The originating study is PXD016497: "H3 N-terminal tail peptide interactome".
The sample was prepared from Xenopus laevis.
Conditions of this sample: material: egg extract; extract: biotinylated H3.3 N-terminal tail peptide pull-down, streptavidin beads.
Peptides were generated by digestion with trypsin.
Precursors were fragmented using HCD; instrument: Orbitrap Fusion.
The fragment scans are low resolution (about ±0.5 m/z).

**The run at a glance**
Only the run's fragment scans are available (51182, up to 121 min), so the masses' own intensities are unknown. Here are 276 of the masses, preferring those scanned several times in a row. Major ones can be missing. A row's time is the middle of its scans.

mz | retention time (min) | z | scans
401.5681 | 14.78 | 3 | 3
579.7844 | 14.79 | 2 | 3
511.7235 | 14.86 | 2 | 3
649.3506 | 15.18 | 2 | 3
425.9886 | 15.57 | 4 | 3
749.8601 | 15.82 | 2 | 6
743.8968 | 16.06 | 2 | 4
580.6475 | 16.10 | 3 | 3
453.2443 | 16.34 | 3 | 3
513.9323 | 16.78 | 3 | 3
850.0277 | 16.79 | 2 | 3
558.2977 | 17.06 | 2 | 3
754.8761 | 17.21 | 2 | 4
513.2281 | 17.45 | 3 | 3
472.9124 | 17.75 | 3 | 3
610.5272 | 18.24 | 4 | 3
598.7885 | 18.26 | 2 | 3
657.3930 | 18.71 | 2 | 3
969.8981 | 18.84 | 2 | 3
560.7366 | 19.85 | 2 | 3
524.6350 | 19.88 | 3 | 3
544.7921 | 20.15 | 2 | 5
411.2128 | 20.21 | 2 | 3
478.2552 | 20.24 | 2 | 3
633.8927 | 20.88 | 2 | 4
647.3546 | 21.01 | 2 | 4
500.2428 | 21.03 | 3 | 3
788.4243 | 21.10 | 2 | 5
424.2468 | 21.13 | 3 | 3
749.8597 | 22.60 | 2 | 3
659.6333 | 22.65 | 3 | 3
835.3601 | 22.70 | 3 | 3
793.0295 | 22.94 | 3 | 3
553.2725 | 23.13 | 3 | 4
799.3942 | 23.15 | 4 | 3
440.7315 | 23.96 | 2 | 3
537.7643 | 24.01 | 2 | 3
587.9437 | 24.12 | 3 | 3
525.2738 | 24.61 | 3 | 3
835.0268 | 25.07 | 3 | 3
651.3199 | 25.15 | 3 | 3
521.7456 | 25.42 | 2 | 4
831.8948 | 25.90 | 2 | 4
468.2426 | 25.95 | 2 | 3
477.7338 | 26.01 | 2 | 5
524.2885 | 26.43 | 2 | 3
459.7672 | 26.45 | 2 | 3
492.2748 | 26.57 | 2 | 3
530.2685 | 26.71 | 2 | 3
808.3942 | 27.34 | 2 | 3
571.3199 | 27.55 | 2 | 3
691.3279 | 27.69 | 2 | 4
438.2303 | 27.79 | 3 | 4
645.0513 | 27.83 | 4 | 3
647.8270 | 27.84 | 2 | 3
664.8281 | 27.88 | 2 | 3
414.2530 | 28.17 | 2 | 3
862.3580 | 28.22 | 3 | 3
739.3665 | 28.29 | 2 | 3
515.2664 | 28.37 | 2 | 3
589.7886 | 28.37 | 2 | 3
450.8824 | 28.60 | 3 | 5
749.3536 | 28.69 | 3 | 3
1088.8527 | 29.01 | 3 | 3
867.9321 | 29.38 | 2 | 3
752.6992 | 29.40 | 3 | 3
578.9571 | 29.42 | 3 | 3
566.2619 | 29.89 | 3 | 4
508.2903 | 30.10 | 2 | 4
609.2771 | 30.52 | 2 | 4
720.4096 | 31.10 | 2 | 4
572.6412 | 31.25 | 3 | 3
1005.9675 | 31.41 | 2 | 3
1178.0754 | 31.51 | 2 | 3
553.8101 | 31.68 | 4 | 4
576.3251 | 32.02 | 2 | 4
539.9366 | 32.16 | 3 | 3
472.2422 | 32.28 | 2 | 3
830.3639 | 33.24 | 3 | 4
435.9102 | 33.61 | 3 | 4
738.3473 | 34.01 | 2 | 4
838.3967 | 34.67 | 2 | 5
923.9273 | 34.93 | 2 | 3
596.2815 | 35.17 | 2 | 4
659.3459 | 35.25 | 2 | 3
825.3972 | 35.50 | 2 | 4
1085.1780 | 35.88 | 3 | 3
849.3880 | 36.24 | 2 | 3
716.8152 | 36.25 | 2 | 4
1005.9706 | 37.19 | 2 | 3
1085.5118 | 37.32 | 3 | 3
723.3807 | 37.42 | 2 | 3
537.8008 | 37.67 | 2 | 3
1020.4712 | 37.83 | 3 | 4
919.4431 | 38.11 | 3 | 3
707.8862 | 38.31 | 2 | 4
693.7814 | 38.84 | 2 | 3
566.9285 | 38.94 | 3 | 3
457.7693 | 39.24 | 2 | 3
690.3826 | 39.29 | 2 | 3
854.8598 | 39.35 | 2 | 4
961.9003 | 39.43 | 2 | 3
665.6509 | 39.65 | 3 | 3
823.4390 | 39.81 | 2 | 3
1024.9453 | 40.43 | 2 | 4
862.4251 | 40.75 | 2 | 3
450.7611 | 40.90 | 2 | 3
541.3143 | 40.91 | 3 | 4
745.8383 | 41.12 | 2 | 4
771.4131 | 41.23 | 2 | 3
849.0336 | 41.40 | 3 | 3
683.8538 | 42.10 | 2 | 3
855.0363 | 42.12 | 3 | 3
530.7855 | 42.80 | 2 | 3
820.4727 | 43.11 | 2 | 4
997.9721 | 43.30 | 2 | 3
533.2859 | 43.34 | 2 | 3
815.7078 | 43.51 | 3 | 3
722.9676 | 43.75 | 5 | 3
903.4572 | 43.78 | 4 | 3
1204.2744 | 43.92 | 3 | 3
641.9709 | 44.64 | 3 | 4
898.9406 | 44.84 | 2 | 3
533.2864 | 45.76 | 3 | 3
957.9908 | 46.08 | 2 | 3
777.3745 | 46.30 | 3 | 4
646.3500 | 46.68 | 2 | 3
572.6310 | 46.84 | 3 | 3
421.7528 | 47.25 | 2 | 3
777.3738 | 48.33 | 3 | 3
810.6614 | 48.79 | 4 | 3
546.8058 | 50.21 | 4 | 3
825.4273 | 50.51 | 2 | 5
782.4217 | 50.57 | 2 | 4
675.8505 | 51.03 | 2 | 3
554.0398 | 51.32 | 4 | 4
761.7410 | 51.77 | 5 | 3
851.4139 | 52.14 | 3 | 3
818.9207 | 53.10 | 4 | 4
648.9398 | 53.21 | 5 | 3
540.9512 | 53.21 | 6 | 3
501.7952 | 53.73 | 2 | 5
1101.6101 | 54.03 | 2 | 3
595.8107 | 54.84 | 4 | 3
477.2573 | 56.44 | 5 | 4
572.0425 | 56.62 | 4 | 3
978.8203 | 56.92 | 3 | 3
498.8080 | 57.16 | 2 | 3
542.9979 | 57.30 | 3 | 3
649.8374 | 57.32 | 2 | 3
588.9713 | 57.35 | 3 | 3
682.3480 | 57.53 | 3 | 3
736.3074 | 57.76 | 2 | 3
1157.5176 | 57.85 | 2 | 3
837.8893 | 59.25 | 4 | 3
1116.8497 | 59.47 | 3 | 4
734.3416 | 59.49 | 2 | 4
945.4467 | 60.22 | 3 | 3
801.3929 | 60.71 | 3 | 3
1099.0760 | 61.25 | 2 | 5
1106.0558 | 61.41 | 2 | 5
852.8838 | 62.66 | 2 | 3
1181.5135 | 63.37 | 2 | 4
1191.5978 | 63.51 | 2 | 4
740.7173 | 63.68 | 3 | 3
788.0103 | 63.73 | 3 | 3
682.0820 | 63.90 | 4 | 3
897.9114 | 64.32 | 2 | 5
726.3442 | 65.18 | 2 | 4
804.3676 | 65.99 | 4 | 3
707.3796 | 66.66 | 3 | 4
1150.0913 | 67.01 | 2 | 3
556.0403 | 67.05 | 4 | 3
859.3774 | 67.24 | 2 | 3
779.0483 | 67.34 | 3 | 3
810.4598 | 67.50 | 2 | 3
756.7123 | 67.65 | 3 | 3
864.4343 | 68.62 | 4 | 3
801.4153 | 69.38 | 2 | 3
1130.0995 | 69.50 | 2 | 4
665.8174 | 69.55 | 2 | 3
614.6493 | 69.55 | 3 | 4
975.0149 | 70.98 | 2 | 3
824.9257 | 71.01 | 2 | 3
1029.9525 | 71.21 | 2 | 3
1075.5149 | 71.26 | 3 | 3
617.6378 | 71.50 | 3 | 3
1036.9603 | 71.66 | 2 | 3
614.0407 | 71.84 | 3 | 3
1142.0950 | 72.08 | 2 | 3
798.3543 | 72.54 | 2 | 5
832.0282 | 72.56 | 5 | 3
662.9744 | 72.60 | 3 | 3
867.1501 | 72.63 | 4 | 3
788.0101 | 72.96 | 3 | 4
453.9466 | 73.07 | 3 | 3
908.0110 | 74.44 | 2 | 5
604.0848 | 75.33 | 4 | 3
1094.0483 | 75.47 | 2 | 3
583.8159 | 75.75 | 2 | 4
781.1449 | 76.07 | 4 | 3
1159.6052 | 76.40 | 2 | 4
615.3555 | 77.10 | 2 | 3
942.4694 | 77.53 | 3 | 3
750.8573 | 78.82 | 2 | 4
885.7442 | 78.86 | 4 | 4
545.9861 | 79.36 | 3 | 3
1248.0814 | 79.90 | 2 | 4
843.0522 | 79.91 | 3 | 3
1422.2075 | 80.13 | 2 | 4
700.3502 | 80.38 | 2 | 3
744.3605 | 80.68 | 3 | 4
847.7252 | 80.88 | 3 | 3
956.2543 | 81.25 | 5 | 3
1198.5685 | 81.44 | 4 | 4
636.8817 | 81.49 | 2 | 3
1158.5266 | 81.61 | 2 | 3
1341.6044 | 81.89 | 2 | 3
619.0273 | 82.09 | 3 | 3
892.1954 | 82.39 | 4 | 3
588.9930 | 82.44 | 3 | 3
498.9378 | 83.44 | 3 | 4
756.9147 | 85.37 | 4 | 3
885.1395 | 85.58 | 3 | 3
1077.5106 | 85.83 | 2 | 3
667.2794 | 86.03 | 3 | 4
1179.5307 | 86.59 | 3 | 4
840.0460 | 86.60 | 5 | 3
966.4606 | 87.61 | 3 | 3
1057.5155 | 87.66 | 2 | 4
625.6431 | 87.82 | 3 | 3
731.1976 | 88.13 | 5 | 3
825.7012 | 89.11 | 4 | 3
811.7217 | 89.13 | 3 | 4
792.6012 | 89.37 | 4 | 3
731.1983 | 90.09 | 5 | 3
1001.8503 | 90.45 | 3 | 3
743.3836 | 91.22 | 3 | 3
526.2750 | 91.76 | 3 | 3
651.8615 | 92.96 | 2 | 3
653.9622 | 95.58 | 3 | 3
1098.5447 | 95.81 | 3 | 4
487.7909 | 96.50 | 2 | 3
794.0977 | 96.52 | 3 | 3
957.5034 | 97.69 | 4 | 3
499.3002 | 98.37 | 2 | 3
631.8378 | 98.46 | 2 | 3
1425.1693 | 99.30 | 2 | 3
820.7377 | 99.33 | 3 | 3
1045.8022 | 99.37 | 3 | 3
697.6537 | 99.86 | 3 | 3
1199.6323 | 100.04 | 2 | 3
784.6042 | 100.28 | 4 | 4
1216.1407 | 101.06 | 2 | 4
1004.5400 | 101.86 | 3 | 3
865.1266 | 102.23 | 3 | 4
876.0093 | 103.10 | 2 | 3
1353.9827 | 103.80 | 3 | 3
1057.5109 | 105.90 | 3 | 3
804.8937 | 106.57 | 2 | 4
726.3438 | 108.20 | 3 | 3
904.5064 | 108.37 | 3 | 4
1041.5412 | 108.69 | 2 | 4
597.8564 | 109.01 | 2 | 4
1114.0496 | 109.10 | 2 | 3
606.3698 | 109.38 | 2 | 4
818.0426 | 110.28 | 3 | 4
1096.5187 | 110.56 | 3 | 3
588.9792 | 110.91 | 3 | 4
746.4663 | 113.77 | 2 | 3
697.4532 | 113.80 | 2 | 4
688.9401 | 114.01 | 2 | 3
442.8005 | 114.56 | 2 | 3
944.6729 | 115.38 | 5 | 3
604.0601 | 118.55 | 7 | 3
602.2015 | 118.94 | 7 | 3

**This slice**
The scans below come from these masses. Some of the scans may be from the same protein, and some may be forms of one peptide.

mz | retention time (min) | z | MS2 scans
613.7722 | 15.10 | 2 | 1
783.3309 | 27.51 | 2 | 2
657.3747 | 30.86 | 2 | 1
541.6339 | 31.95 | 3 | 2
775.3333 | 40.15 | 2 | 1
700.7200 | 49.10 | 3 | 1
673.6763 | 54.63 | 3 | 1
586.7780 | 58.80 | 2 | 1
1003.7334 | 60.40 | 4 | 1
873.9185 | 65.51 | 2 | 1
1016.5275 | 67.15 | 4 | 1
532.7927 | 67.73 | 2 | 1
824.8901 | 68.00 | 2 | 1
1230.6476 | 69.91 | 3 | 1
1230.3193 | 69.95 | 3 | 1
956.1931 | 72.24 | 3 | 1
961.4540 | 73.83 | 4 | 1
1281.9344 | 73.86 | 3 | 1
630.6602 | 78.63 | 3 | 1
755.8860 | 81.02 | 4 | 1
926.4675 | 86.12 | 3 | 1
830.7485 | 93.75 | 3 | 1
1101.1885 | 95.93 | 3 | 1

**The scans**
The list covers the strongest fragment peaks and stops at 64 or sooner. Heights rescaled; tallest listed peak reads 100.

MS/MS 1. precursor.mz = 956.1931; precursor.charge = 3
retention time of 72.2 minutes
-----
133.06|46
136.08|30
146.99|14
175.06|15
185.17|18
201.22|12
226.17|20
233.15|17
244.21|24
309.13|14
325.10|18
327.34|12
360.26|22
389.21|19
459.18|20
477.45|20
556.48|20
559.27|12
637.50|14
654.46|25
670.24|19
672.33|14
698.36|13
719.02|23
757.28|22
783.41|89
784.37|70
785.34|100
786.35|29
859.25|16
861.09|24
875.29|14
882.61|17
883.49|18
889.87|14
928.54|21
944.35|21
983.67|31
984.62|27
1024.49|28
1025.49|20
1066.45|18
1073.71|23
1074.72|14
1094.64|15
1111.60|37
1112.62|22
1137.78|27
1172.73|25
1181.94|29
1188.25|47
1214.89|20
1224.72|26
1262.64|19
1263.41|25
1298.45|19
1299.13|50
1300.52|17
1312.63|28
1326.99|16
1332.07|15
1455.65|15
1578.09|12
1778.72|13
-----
Peaks accounted for: 146.99 -> y1+, 360.26 -> y3+, 459.18 -> y4+, 783.41 -> y7+, 983.67 -> y9+, 672.33 -> b6+, 785.34 -> b7+, 477.45 -> b9++, 1024.49 -> b10+, 719.02 -> b14-H2O++, 556.48 -> b11++ or y10++, 882.61 -> y8+ or b8+, 1094.64 -> y10-NH3+ or b11-NH3+, 1111.60 -> y10+ or b11+, 1224.72 -> y11+ or b12+, 786.35 -> b7+ M+1, 1025.49 -> b10+ M+1
Likeliest peptide: RQTASQIPAASLTESTLQTVPQVVNVK 0.90

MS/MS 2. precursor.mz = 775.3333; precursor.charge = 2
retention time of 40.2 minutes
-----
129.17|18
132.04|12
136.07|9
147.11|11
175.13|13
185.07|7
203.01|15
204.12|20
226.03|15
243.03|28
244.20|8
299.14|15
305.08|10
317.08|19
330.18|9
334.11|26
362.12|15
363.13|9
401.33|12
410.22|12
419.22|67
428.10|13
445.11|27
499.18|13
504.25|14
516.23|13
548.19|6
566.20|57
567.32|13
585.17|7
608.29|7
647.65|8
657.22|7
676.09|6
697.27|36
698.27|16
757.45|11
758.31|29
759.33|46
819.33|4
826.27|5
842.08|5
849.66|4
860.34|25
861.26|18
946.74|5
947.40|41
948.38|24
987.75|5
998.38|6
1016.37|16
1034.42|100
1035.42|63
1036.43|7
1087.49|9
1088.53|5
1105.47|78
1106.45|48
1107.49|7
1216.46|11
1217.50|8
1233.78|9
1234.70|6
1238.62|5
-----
Peaks accounted for: 147.11 -> y1+, 204.12 -> y2+, 305.08 -> y3+, 362.12 -> y4+, 419.22 -> y5+, 566.20 -> y6+, 697.27 -> y7+, 860.34 -> y8+, 947.40 -> y9+, 1034.42 -> y10+, 1105.47 -> y11+, 203.01 -> b2+, 317.08 -> b3+, 445.11 -> b4+, 516.23 -> b5+, 548.19 -> y6-H2O+, 1016.37 -> y10-H2O+, 1087.49 -> y11-H2O+, 1216.46 -> y12-NH3+, 608.29 -> y12-H2O++, 185.07 -> b2-H2O+, 299.14 -> b3-H2O+, 428.10 -> b4-NH3+, 499.18 -> b5-NH3+, 585.17 -> b6-H2O+, 175.13 -> a2+, 136.07 -> imm(Y), 567.32 -> y6+ M+1, 698.27 -> y7+ M+1, 948.38 -> y9+ M+1, 1035.42 -> y10+ M+1, 1106.45 -> y11+ M+1, 1217.50 -> y12-NH3+ M+1
Likeliest peptide: DSNQASSYMFGGTGK 0.99

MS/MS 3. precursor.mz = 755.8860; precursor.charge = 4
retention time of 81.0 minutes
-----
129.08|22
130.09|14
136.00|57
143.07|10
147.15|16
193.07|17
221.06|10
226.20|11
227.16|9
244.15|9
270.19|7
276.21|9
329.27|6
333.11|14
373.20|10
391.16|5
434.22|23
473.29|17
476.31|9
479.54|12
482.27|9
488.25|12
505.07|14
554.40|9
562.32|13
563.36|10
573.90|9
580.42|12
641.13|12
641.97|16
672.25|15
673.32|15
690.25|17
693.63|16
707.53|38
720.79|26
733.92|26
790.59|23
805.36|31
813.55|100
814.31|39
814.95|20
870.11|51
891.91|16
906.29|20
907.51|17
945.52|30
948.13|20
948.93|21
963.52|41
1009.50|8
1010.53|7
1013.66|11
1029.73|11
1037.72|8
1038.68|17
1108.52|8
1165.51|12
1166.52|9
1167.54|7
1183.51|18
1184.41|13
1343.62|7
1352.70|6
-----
Peaks accounted for: 147.15 -> y1+, 276.21 -> y2+, 333.11 -> y3+, 434.22 -> y4+, 562.32 -> y5+, 690.25 -> y6+, 805.36 -> y7+, 906.29 -> y8+, 963.52 -> y9+, 482.27 -> y9++, 1183.51 -> y11+, 641.97 -> y12++, 244.15 -> b2+, 391.16 -> b3+, 707.53 -> b12++, 813.55 -> b14++, 870.11 -> b15++, 580.42 -> b15+++, 948.13 -> b17++, 1029.73 -> b18++, 129.08 -> y1-H2O+, 1165.51 -> y11-H2O+, 226.20 -> b2-H2O+, 373.20 -> b3-H2O+, 488.25 -> b4-NH3+, 136.00 -> imm(Y), 1184.41 -> y11+ M+1
Likeliest peptide: DKFNPFQLTNHAVLLVGYGTDQQTGEK 0.99

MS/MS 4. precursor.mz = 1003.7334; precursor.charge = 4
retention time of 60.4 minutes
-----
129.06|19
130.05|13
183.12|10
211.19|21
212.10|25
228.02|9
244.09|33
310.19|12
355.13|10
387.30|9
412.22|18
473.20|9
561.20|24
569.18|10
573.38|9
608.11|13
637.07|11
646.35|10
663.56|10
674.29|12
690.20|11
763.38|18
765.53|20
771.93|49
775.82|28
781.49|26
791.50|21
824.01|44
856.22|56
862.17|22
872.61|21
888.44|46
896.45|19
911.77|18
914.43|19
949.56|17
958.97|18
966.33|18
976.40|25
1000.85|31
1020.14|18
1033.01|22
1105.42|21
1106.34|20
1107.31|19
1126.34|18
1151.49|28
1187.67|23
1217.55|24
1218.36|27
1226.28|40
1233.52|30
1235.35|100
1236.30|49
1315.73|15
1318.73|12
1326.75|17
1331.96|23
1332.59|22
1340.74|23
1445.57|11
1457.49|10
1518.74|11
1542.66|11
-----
Peaks accounted for: 244.09 -> y2+, 690.20 -> y6+, 862.17 -> y8+, 976.40 -> y9+, 1105.42 -> y10+, 1233.52 -> y11+, 1332.59 -> y12+, 1445.57 -> y13+, 1542.66 -> y14+, 771.93 -> y14++, 674.29 -> b6+, 949.56 -> b8+, 1235.35 -> b22++, 824.01 -> b22+++, 856.22 -> b23+++, 1518.74 -> b27++, 129.06 -> y1-H2O+, 355.13 -> y3-H2O+, 646.35 -> a6+, 561.20 -> y5+ or b5+
Likeliest peptide: EFGVQIKFPDREEKPEGAPNAEPLVQENGDEGMEPK via the M+1 peak 0.85

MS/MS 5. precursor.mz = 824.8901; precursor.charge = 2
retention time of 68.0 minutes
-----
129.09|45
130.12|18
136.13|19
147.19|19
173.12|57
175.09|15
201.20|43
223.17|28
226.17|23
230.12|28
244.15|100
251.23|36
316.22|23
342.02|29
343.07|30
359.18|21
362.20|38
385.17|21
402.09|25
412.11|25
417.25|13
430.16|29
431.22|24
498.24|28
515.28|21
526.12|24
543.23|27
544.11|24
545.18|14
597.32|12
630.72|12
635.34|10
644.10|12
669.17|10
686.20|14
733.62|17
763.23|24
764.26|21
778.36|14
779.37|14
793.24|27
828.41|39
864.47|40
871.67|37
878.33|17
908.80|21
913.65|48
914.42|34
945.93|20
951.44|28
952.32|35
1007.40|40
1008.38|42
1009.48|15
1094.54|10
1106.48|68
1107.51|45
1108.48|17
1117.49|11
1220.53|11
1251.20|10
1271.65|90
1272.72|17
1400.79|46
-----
Peaks accounted for: 147.19 -> y1+, 244.15 -> y2+, 359.18 -> y3+, 763.23 -> y7+, 878.33 -> y8+, 1007.40 -> y9+, 1106.48 -> y10+, 201.20 -> b2+, 316.22 -> b3+, 430.16 -> b4+, 543.23 -> b5+, 129.09 -> y1-H2O+, 226.17 -> y2-H2O+, 412.11 -> b4-H2O+, 173.12 -> a2+, 402.09 -> a4+, 515.28 -> a5+, 1107.51 -> y10+ M+1
Likeliest peptide: SLDNIVEDSMSVDPK 0.99

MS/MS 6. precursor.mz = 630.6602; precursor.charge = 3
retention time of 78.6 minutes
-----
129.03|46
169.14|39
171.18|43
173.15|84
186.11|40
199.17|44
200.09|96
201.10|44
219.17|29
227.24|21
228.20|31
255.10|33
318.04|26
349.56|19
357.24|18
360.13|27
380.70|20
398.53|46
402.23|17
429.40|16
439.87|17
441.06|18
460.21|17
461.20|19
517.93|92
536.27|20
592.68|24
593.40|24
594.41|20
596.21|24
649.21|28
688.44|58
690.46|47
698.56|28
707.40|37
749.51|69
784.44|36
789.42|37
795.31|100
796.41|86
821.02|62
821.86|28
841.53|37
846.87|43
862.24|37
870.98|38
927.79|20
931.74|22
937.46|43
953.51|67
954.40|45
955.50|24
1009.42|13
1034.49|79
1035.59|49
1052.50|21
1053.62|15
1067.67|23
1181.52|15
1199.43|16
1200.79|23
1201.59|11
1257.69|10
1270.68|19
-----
Peaks accounted for: 698.56 -> y5+, 795.31 -> y6+, 953.51 -> y8+, 1052.50 -> y9+, 1199.43 -> y10+, 1270.68 -> y11+, 186.11 -> b2+, 937.46 -> b9+, 593.40 -> y4-H2O+, 255.10 -> b3-H2O+, 402.23 -> b4-H2O+, 460.21 -> b9-H2O++, 954.40 -> y8+ M+1, 1053.62 -> y9+ M+1
Likeliest peptide: ANSFTVAFVSAPSWLHR 0.90

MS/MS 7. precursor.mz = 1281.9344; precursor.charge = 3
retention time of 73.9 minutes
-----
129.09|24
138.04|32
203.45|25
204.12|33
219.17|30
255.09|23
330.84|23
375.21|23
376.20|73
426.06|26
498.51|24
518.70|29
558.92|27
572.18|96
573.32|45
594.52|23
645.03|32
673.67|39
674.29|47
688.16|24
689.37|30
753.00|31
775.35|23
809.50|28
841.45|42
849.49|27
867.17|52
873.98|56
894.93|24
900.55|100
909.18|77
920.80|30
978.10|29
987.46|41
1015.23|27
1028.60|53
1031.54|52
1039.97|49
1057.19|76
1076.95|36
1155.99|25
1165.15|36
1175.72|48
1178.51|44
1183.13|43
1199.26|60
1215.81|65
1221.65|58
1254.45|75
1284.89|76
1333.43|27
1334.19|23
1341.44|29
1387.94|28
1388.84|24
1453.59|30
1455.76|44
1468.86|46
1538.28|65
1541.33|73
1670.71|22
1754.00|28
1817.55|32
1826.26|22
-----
Peaks accounted for: 138.04 -> y2++, 376.20 -> y3+, 572.18 -> y5+, 1031.54 -> y10+, 1178.51 -> y11+, 674.29 -> b6+, 1028.60 -> b9+, 688.16 -> b13++, 873.98 -> b16++, 1015.23 -> b19++, 1333.43 -> b25++, 1455.76 -> b27++, 129.09 -> y1-H2O+, 375.21 -> a4+, 573.32 -> y5+ M+1
Likeliest peptide: GFVVRDAPWTTGSN(+0.98)EKAPDMSSSEDFPSFGAPVTQK 0.55 / GFVVRDAPWTTGSNEKAPDMSSSEDFPSFGAPVTQK via the M+1 peak 0.10
A deamidated peptide is hard to tell from a heavier isotope of the unmodified one.

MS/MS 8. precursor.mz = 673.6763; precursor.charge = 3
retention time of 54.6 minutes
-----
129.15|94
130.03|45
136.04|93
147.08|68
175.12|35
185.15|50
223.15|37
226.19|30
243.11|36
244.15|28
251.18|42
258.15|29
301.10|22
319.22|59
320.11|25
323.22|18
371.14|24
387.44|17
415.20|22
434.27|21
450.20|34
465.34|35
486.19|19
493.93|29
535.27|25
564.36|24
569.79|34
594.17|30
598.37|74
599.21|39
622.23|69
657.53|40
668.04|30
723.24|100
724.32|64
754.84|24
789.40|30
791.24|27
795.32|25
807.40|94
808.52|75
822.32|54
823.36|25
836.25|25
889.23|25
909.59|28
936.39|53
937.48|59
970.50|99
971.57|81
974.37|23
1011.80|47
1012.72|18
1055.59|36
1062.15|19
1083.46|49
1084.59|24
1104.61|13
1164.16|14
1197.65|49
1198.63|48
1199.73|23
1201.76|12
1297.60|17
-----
Peaks accounted for: 175.12 -> y1+, 319.22 -> y3+, 434.27 -> y4+, 535.27 -> y5+, 622.23 -> y6+, 723.24 -> y7+, 822.32 -> y8+, 936.39 -> y9+, 450.20 -> b4+, 807.40 -> b7+, 970.50 -> b8+, 486.19 -> b8++, 1083.46 -> b9+, 1197.65 -> b10+, 301.10 -> y3-H2O+, 789.40 -> b7-H2O+, 129.15 -> a1+, 323.22 -> a3+, 136.04 -> imm(Y), 823.36 -> y8+ M+1, 1084.59 -> b9+ M+1
Likeliest peptide: RPPVLEDYINVTSTDGSR 0.99

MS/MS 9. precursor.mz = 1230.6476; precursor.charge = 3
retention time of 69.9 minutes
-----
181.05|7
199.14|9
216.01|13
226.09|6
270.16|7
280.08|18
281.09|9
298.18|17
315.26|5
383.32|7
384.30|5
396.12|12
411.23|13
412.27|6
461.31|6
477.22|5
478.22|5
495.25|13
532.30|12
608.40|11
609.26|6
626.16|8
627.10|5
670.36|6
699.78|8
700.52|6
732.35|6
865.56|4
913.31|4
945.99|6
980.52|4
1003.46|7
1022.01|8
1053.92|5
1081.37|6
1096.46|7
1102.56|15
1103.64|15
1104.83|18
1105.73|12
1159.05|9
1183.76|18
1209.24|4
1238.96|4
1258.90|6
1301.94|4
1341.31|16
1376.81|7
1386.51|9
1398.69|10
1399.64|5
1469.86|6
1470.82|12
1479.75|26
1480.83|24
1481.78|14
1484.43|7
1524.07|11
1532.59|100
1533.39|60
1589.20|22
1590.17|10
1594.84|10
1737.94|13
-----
Peaks accounted for: 461.31 -> y4+, 532.30 -> y5+, 732.35 -> y7+, 1102.56 -> y11+, 1398.69 -> y14+, 699.78 -> y14++, 1469.86 -> y15+, 1183.76 -> y23++, 865.56 -> y25+++, 1341.31 -> y26++, 1376.81 -> y27++, 1484.43 -> y29++, 1532.59 -> y30++, 1589.20 -> y31++, 1737.94 -> y34++, 1159.05 -> y34+++, 216.01 -> b2+, 626.16 -> b6+, 1096.46 -> b11+, 1386.51 -> b27++, 1479.75 -> b29++, 199.14 -> b2-NH3+, 396.12 -> b4-H2O+, 495.25 -> b5-H2O+, 608.40 -> b6-H2O+, 1470.82 -> b29-H2O++, 1524.07 -> y30-H2O++ or y30-NH3++, 1399.64 -> y14+ M+1
Likeliest peptide: SQPTVLPSQASVQ(+0.98)PNRPFAVDAPQAPSSVSIASVQK 0.40 / SQPTVLPSQASVQPNRPFAVDAPQ(+0.98)APSSVSIASVQK 0.20 / SQPTVLPSQASVQPN(+0.98)RPFAVDAPQAPSSVSIASVQK 0.20 / SQPTVLPSQASVQPNRPFAVDAPQAPSSVSIASVQK via the M+1 peak 0.10

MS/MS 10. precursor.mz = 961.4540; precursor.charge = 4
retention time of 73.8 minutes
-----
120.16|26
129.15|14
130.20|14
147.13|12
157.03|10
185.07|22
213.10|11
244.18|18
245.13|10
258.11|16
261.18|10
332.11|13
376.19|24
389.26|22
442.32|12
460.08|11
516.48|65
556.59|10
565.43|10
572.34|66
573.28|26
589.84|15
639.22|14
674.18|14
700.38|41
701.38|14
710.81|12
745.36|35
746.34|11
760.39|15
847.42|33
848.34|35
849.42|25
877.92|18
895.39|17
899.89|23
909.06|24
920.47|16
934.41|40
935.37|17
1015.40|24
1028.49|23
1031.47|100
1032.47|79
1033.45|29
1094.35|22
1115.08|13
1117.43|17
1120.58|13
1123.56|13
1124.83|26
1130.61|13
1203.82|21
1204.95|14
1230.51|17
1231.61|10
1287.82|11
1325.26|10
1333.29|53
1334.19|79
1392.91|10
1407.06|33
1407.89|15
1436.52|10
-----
Peaks accounted for: 147.13 -> y1+, 376.19 -> y3+, 572.34 -> y5+, 700.38 -> y7+, 847.42 -> y8+, 934.41 -> y9+, 1031.47 -> y10+, 516.48 -> y10++, 589.84 -> y11++, 745.36 -> b7+, 1028.49 -> b9+, 565.43 -> b10++, 1230.51 -> b11+, 909.06 -> b17++, 1015.40 -> b19++, 1333.29 -> b25++, 1407.06 -> b26++, 258.11 -> y2-NH3+, 1115.08 -> b21-H2O++, 120.16 -> imm(F), 573.28 -> y5+ M+1, 701.38 -> y7+ M+1, 746.34 -> b7+ M+1, 935.37 -> y9+ M+1, 1032.47 -> y10+ M+1, 1231.61 -> b11+ M+1
Likeliest peptide: GFVVRDAPWTTGSNEKAPDMSSSEDFPSFGAPVTQK 0.90

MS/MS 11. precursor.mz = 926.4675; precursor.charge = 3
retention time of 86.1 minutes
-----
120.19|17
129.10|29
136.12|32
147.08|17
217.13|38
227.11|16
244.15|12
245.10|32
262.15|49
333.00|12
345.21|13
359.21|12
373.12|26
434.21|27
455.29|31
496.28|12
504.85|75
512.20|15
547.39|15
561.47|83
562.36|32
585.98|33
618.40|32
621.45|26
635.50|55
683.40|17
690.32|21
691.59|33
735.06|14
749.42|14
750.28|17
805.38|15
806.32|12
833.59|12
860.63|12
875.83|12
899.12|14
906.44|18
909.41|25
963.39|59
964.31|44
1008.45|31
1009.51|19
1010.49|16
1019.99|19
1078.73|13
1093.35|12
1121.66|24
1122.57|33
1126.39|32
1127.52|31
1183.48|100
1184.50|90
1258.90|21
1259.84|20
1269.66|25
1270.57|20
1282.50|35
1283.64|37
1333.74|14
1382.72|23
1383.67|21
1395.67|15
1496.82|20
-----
Relative to scan 3, the neutral mass is about 243.13 Da lighter. The peaks in common include that scan's y1+, y3+, y4+, y6+, y7+, y8+, y9+ and y11+. Shifted by that mass, divided by the ion's charge: that scan's b12++ to 585.98 (b10++ here), b14++ to 691.59 (b12++ here).
Peaks accounted for: 147.08 -> y1+, 333.00 -> y3+, 434.21 -> y4+, 690.32 -> y6+, 805.38 -> y7+, 906.44 -> y8+, 963.39 -> y9+, 1126.39 -> y10+, 1183.48 -> y11+, 1282.50 -> y12+, 1395.67 -> y13+, 1258.90 -> y23++, 262.15 -> b2+, 359.21 -> b3+, 585.98 -> b10++, 1269.66 -> b11+, 635.50 -> b11++, 1382.72 -> b12+, 691.59 -> b12++, 129.10 -> y1-H2O+, 244.15 -> b2-H2O+, 245.10 -> b2-NH3+, 899.12 -> b16-H2O++, 120.19 -> imm(F), 136.12 -> imm(Y), 964.31 -> y9+ M+1, 1184.50 -> y11+ M+1, 1270.57 -> b11+ M+1, 1383.67 -> b12+ M+1
Likeliest peptide: FNPFQLTNHAVLLVGYGTDQQTGEK 0.99

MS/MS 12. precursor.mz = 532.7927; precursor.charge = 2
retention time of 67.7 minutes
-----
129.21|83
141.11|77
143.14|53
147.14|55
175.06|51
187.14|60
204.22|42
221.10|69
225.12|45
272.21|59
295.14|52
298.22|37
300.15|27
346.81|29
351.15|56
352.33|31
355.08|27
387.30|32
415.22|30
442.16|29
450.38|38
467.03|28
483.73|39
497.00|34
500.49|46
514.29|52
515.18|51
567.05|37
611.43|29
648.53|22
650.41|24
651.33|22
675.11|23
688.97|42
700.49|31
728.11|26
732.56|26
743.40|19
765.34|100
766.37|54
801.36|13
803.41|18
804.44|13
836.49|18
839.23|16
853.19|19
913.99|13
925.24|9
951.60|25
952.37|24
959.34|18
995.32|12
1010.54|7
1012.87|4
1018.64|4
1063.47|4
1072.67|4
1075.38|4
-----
Peaks accounted for: 147.14 -> y1+, 204.22 -> y2+, 351.15 -> y3+, 450.38 -> y4+, 650.41 -> y6+, 765.34 -> y7+, 951.60 -> y8+, 300.15 -> b2+, 415.22 -> b3+, 129.21 -> y1-H2O+, 272.21 -> a2+, 387.30 -> a3+, 766.37 -> y7+ M+1
Likeliest peptide: LWDTVVFGK 0.99

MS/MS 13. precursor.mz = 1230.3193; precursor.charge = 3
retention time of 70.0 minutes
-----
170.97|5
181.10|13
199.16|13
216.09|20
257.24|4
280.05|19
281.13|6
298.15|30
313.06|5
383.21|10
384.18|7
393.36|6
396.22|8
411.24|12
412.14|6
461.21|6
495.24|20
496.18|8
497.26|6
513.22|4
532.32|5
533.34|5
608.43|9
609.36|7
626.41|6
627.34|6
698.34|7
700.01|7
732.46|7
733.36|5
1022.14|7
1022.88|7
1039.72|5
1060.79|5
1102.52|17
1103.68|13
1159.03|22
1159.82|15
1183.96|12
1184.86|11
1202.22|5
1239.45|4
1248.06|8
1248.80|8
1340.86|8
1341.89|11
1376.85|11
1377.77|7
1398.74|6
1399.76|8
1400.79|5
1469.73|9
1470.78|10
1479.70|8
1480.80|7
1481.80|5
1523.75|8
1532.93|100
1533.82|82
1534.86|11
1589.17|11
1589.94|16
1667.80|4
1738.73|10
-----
Peaks accounted for: 461.21 -> y4+, 532.32 -> y5+, 732.46 -> y7+, 1102.52 -> y11+, 1398.74 -> y14+, 700.01 -> y14++, 1469.73 -> y15+, 1183.96 -> y23++, 1340.86 -> y26++, 1022.14 -> y30+++, 1589.17 -> y31++, 1159.03 -> y34+++, 216.09 -> b2+, 313.06 -> b3+, 513.22 -> b5+, 626.41 -> b6+, 1479.70 -> b29++, 199.16 -> b2-NH3+, 396.22 -> b4-H2O+, 495.24 -> b5-H2O+, 608.43 -> b6-H2O+, 1523.75 -> y30-NH3++ or y30-H2O++, 496.18 -> b5-H2O+ M+1, 1103.68 -> y11+ M+1
Likeliest peptide: SQPTVLPSQASVQPNRPFAVDAPQAPSSVSIASVQK 0.90

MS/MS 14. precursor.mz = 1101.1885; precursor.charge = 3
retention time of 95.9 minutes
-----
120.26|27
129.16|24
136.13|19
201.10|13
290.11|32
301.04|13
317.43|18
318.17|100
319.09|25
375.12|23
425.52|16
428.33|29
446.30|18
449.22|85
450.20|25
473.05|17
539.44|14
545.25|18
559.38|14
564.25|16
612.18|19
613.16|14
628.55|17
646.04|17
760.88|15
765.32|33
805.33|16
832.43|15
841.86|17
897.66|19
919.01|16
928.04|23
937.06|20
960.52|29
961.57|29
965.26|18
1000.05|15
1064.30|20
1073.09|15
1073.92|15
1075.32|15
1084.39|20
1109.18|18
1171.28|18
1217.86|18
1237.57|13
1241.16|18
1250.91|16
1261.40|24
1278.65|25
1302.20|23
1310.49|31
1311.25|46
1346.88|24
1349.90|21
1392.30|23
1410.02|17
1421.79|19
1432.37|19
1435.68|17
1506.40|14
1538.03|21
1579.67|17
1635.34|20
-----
Peaks accounted for: 428.33 -> y4+, 960.52 -> y9+, 928.04 -> y18++, 1310.49 -> y24++, 897.66 -> y25+++, 318.17 -> b3+, 449.22 -> b4+, 612.18 -> b5+, 129.16 -> y1-H2O+, 201.10 -> y2-NH3+, 539.44 -> y5-NH3+, 290.11 -> a3+, 120.26 -> imm(F), 136.13 -> imm(Y), 450.20 -> b4+ M+1
Likeliest peptide: (+42.01)-AGFMYAPYNVYQGYGGNFGQNPHVAQPLAK 0.90

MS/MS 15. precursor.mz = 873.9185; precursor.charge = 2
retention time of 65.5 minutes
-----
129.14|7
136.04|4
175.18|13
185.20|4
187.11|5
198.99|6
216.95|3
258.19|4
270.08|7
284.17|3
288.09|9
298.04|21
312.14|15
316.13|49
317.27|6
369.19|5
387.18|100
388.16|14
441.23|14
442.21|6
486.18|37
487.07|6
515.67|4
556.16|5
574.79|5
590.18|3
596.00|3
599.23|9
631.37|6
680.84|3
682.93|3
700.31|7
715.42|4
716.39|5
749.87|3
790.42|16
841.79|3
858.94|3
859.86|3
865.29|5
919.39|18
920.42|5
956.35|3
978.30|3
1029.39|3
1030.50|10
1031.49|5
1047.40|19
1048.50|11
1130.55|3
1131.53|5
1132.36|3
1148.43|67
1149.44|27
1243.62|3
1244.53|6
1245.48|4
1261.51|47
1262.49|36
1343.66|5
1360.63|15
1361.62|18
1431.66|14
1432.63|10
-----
Peaks accounted for: 175.18 -> y1+, 312.14 -> y2+, 441.23 -> y3+, 556.16 -> y4+, 790.42 -> y6+, 919.39 -> y7+, 1047.40 -> y8+, 1148.43 -> y9+, 574.79 -> y9++, 1261.51 -> y10+, 631.37 -> y10++, 1360.63 -> y11+, 680.84 -> y11++, 1431.66 -> y12+, 716.39 -> y12++, 216.95 -> b2+, 316.13 -> b3+, 387.18 -> b4+, 486.18 -> b5+, 599.23 -> b6+, 700.31 -> b7+, 1029.39 -> y8-H2O+, 1030.50 -> y8-NH3+, 1130.55 -> y9-H2O+, 1131.53 -> y9-NH3+, 1243.62 -> y10-H2O+, 1244.53 -> y10-NH3+, 1343.66 -> y11-NH3+, 198.99 -> b2-H2O+, 298.04 -> b3-H2O+, 369.19 -> b4-H2O+, 288.09 -> a3+, 388.16 -> b4+ M+1, 442.21 -> y3+ M+1, 487.07 -> b5+ M+1, 920.42 -> y7+ M+1, 1031.49 -> y8-NH3+ M+1, 1048.50 -> y8+ M+1, 1132.36 -> y9-NH3+ M+1, 1149.44 -> y9+ M+1, 1245.48 -> y10-NH3+ M+1, 1262.49 -> y10+ M+1, 1432.63 -> y12+ M+1
Likeliest peptide: (+42.01)-SSVAVLTQESFDEHR 0.99

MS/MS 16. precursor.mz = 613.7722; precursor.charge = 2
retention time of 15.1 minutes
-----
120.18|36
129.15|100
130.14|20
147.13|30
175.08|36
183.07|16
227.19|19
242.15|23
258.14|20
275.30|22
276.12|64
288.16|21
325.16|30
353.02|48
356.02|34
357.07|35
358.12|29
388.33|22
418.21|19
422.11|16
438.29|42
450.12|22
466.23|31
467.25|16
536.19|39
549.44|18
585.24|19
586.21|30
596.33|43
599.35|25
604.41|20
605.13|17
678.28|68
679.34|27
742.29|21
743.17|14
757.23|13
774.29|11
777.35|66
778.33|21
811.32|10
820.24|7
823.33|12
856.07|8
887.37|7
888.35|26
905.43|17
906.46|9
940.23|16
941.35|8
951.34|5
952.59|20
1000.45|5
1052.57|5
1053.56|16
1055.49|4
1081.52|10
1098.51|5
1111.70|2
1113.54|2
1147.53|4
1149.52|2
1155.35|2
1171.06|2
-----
Peaks accounted for: 147.13 -> y1+, 276.12 -> y2+, 678.28 -> y6+, 777.35 -> y7+, 905.43 -> y8+, 1052.57 -> y9+, 1155.35 -> y10+, 175.08 -> b2+, 450.12 -> b4+, 951.34 -> b9+, 129.15 -> y1-H2O+, 258.14 -> y2-H2O+, 887.37 -> y8-H2O+, 888.35 -> y8-NH3+, 422.11 -> a4+, 120.18 -> imm(F), 679.34 -> y6+ M+1, 778.33 -> y7+ M+1, 906.46 -> y8+ M+1
Likeliest peptide: ACFQVGSEEEK 0.99

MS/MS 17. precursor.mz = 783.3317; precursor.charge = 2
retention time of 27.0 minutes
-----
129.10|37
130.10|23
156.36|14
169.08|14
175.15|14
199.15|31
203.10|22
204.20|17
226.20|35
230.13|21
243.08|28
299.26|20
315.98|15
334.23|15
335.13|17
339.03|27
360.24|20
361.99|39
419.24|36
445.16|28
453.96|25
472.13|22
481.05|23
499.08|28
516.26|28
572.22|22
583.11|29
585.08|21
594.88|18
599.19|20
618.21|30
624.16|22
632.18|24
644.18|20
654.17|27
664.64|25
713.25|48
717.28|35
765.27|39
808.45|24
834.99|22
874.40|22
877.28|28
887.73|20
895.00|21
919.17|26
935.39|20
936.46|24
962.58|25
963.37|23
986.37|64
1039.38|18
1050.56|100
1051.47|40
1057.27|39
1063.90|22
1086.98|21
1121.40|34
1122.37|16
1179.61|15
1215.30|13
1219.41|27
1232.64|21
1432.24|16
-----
Against scan 2, the neutral mass is about 16.00 Da heavier. The peaks in common include scan 2's b2+, b4+, b5+, y4+ and y5+. Moved by the same mass: that scan's y7+ to 713.25, y10+ to 1050.56, y11+ to 1121.40.
Peaks accounted for: 361.99 -> y4+, 419.24 -> y5+, 713.25 -> y7+, 1050.56 -> y10+, 1121.40 -> y11+, 203.10 -> b2+, 445.16 -> b4+, 516.26 -> b5+, 129.10 -> y1-H2O+, 299.26 -> b3-H2O+, 499.08 -> b5-NH3+, 585.08 -> b6-H2O+, 175.15 -> a2+, 1051.47 -> y10+ M+1, 1122.37 -> y11+ M+1
Likeliest peptide: DSNQASSYM(+15.99)FGGTGK 0.99

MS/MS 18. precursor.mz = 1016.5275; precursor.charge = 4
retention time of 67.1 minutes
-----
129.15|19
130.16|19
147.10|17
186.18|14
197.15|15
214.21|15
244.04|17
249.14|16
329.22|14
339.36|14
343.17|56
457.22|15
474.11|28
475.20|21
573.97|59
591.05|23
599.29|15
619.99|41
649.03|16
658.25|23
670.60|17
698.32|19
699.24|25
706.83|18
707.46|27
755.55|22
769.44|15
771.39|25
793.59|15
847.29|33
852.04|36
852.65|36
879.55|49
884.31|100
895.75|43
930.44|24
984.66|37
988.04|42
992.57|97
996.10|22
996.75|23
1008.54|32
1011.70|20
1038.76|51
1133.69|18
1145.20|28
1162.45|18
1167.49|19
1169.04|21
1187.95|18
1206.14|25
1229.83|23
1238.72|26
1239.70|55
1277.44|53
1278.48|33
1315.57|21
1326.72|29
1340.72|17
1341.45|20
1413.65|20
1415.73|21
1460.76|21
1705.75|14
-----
Peaks accounted for: 147.10 -> y1+, 343.17 -> y3+, 1238.72 -> y12+, 619.99 -> y12++, 670.60 -> y13++, 1277.44 -> y26++, 852.04 -> y26+++, 884.31 -> y27+++, 214.21 -> b2+, 698.32 -> b6+, 599.29 -> b10++, 1413.65 -> b12+, 1038.76 -> b19++, 769.44 -> b22+++, 1008.54 -> b29+++, 129.15 -> y1-H2O+, 130.16 -> y1-NH3+, 197.15 -> b2-NH3+, 1315.57 -> b12-H3PO4+, 658.25 -> b12-H3PO4++, 706.83 -> b13-H3PO4++, 755.55 -> b14-H3PO4++, 186.18 -> a2+
Likeliest peptide: VNLKDKFNAS(+79.97)DTPPPATISSAAALSFTPTSKPNATVPVK 0.70 / VNLKDKFNASDT(+79.97)PPPATISSAAALSFTPTSKPNATVPVK 0.10
The peaks do not settle the modification site.

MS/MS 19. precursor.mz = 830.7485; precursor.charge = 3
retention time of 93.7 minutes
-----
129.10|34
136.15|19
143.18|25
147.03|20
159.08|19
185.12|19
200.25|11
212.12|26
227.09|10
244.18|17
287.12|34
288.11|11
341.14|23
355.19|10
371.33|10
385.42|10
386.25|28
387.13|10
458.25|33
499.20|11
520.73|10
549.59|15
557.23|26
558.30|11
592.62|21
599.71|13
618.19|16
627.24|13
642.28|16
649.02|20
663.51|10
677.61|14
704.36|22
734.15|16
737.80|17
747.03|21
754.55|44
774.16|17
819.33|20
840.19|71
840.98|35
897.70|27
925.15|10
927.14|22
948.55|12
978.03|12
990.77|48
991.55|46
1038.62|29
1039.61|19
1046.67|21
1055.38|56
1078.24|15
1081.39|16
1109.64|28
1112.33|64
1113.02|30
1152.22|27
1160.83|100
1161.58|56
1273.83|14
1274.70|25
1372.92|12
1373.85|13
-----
Peaks accounted for: 371.33 -> y3+, 458.25 -> y4+, 557.23 -> y5+, 704.36 -> y6+, 1038.62 -> y9+, 1109.64 -> y10+, 840.19 -> y14++, 897.70 -> y15++, 990.77 -> y16++, 1055.38 -> y17++, 1112.33 -> y18++, 1160.83 -> y19++, 774.16 -> y19+++, 143.18 -> a2+, 136.15 -> imm(Y), 159.08 -> imm(W), 558.30 -> y5+ M+1, 1039.61 -> y9+ M+1
Likeliest peptide: GLPNEWDWRNIAGYNFVSPVR 0.99

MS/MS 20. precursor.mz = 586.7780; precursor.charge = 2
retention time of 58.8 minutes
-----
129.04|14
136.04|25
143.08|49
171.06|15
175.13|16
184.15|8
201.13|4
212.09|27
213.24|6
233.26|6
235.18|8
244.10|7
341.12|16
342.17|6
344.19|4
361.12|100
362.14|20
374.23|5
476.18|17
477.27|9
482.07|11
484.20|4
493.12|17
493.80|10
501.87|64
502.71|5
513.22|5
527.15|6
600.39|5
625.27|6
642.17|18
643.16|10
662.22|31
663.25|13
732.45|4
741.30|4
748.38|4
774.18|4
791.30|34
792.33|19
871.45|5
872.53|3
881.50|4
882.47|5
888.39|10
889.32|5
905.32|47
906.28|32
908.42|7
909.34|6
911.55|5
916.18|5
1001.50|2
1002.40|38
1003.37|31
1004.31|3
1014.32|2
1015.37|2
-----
Peaks accounted for: 175.13 -> y1+, 361.12 -> y2+, 476.18 -> y3+, 662.22 -> y4+, 791.30 -> y5+, 905.32 -> y6+, 1002.40 -> y7+, 501.87 -> y7++, 171.06 -> b2+, 344.19 -> y2-NH3+, 774.18 -> y5-NH3+, 888.39 -> y6-NH3+, 143.08 -> a2+, 362.14 -> y2+ M+1, 663.25 -> y4+ M+1, 792.33 -> y5+ M+1, 889.32 -> y6-NH3+ M+1, 906.28 -> y6+ M+1
Likeliest peptide: GLPNEWDWR 0.99

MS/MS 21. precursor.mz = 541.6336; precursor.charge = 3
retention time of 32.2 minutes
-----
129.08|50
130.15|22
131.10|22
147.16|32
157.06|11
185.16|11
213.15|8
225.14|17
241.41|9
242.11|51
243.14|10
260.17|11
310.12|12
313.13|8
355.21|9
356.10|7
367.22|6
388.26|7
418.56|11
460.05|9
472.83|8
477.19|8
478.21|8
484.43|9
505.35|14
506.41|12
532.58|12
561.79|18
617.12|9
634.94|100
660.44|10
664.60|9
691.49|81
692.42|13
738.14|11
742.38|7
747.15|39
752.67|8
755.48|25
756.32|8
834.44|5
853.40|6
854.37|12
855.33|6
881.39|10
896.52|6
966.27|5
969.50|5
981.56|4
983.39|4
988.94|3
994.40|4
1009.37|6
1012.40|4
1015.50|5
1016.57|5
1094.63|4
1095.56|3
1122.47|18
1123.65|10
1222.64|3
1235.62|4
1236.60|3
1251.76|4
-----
Peaks accounted for: 147.16 -> y1+, 260.17 -> y2+, 388.26 -> y3+, 660.44 -> y6+, 460.05 -> y8++, 1015.50 -> y9+, 634.94 -> y11++, 691.49 -> y12++, 755.48 -> y13++, 242.11 -> b2+, 355.21 -> b3+, 834.44 -> b7+, 561.79 -> b10++, 1235.62 -> b11+, 129.08 -> y1-H2O+, 225.14 -> b2-NH3+, 1236.60 -> b11+ M+1
Likeliest peptide: IQIPRPEEASNQIK 0.99

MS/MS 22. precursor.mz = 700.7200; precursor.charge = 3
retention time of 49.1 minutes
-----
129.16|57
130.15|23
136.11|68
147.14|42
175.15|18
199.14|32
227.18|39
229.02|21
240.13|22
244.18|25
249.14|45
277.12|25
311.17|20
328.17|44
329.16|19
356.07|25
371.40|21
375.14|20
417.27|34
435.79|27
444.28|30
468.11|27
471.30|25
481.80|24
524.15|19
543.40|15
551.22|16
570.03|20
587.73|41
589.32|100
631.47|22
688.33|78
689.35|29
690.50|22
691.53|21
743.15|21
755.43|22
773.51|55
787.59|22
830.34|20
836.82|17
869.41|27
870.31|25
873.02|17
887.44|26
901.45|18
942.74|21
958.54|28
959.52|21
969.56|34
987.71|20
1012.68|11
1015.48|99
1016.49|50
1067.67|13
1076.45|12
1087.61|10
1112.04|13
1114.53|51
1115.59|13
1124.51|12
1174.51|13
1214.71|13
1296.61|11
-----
Peaks accounted for: 147.14 -> y1+, 417.27 -> y4+, 589.32 -> y6+, 688.33 -> y7+, 787.59 -> y8+, 901.45 -> y9+, 958.54 -> y10+, 1015.48 -> y11+, 1114.53 -> y12+, 887.44 -> b7+, 444.28 -> b7++, 543.40 -> b9++, 328.17 -> y3-H2O+, 240.13 -> b2-NH3+, 1067.67 -> b9-H2O+, 1296.61 -> b12-NH3+, 129.16 -> b2++ or y1-H2O+, 136.11 -> imm(Y), 689.35 -> y7+ M+1, 959.52 -> y10+ M+1, 1016.49 -> y11+ M+1, 1115.59 -> y12+ M+1
Likeliest peptide: QKYPELQVVGGNVVTAAQAK 0.99

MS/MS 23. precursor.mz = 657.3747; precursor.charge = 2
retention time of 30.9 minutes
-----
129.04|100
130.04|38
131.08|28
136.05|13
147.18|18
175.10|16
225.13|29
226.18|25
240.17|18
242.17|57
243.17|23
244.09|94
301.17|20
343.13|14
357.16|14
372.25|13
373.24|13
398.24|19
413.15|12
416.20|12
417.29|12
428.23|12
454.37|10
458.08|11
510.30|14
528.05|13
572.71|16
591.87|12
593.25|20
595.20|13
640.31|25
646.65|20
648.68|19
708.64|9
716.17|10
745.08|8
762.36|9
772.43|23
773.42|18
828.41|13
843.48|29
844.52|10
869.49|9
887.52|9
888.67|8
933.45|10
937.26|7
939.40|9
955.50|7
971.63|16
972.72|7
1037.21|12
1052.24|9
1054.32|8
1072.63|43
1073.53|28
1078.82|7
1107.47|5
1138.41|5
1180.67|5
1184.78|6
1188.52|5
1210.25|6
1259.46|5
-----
Peaks accounted for: 147.18 -> y1+, 244.09 -> y2+, 357.16 -> y3+, 428.23 -> y4+, 772.43 -> y8+, 843.48 -> y9+, 971.63 -> y10+, 1072.63 -> y11+, 242.17 -> b2+, 343.13 -> b3+, 129.04 -> y1-H2O+, 510.30 -> y5-NH3+, 225.13 -> b2-NH3+, 454.37 -> b4-NH3+, 869.49 -> b9-NH3+, 648.68 -> precursor-H2O++, 844.52 -> y9+ M+1, 972.72 -> y10+ M+1, 1073.53 -> y11+ M+1
Likeliest peptide: LQTQASASVAIPK 0.99

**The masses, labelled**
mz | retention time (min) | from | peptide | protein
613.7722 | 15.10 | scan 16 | ACFQVGSEEEK | nup214.L
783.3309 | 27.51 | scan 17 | DSNQASSYM(+15.99)FGGTGK | nup214.L
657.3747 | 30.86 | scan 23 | LQTQASASVAIPK | hdlbp.L
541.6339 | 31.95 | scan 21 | IQIPRPEEASNQIK | hdlbp.L
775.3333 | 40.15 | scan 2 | DSNQASSYMFGGTGK | nup214.L
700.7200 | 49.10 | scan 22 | QKYPELQVVGGNVVTAAQAK | impdh1.L
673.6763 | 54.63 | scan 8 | RPPVLEDYINVTSTDGSR | chtf18
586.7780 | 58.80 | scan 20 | GLPNEWDWR | ctsc.S
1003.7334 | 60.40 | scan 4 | EFGVQIKFPDREEKPEGAPNAEPLVQENGDEGMEPK via the M+1 peak | hdlbp.L
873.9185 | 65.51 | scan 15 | (+42.01)-SSVAVLTQESFDEHR | hdlbp.L
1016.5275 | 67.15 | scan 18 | VNLKDKFNAS(+79.97)DTPPPATISSAAALSFTPTSKPNATVPVK (uncertain) | nup214.L, if the peptide is right
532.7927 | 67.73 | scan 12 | LWDTVVFGK | chtf18
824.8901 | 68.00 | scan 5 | SLDNIVEDSMSVDPK | hdlbp.L
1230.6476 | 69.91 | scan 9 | SQPTVLPSQASVQ(+0.98)PNRPFAVDAPQAPSSVSIASVQK (modification uncertain) | a variant or close relative of nup214.L
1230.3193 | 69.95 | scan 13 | SQPTVLPSQASVQPNRPFAVDAPQAPSSVSIASVQK | a variant or close relative of nup214.L
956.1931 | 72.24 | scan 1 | RQTASQIPAASLTESTLQTVPQVVNVK | nup214.L
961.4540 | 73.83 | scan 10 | GFVVRDAPWTTGSNEKAPDMSSSEDFPSFGAPVTQK | hdlbp.L
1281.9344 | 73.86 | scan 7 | GFVVRDAPWTTGSN(+0.98)EKAPDMSSSEDFPSFGAPVTQK (uncertain) | hdlbp.L, if the peptide is right
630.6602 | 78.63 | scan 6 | ANSFTVAFVSAPSWLHR | hdlbp.L
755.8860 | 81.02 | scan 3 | DKFNPFQLTNHAVLLVGYGTDQQTGEK | ctsc.S
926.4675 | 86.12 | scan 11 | FNPFQLTNHAVLLVGYGTDQQTGEK | ctsc.S
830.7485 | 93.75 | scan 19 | GLPNEWDWRNIAGYNFVSPVR | ctsc.S
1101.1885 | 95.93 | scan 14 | (+42.01)-AGFMYAPYNVYQGYGGNFGQNPHVAQPLAK | zar2.L

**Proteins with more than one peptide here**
- Scans 1, 2, 9, 13, 16 and 17: 4 peptides of Nuclear pore complex protein Nup214 (nup214.L, Q9PVZ2) or of its close relatives. Scan 18 may belong here too.
- Scans 3, 11, 19 and 20: 4 peptides of Dipeptidyl peptidase 1 (ctsc.S, A0A974DKC5). These scans cover residues 225-245 and 390-416 of its 458 residues.
- Scans 4, 5, 6, 10, 15, 21 and 23: 7 peptides of Vigilin (hdlbp.L, A0A1L8GAR0). These scans cover residues 2-16, 146-158, 183-196, 360-376, 795-809, 901-936 and 1222-1257 of its 1281 residues. Scan 7 may belong here too.
- Scans 8 and 12: 2 peptides of Chromosome transmission fidelity protein 18 homolog (chtf18, Q6NU40). These scans cover residues 188-205 and 330-338 of its 1000 residues.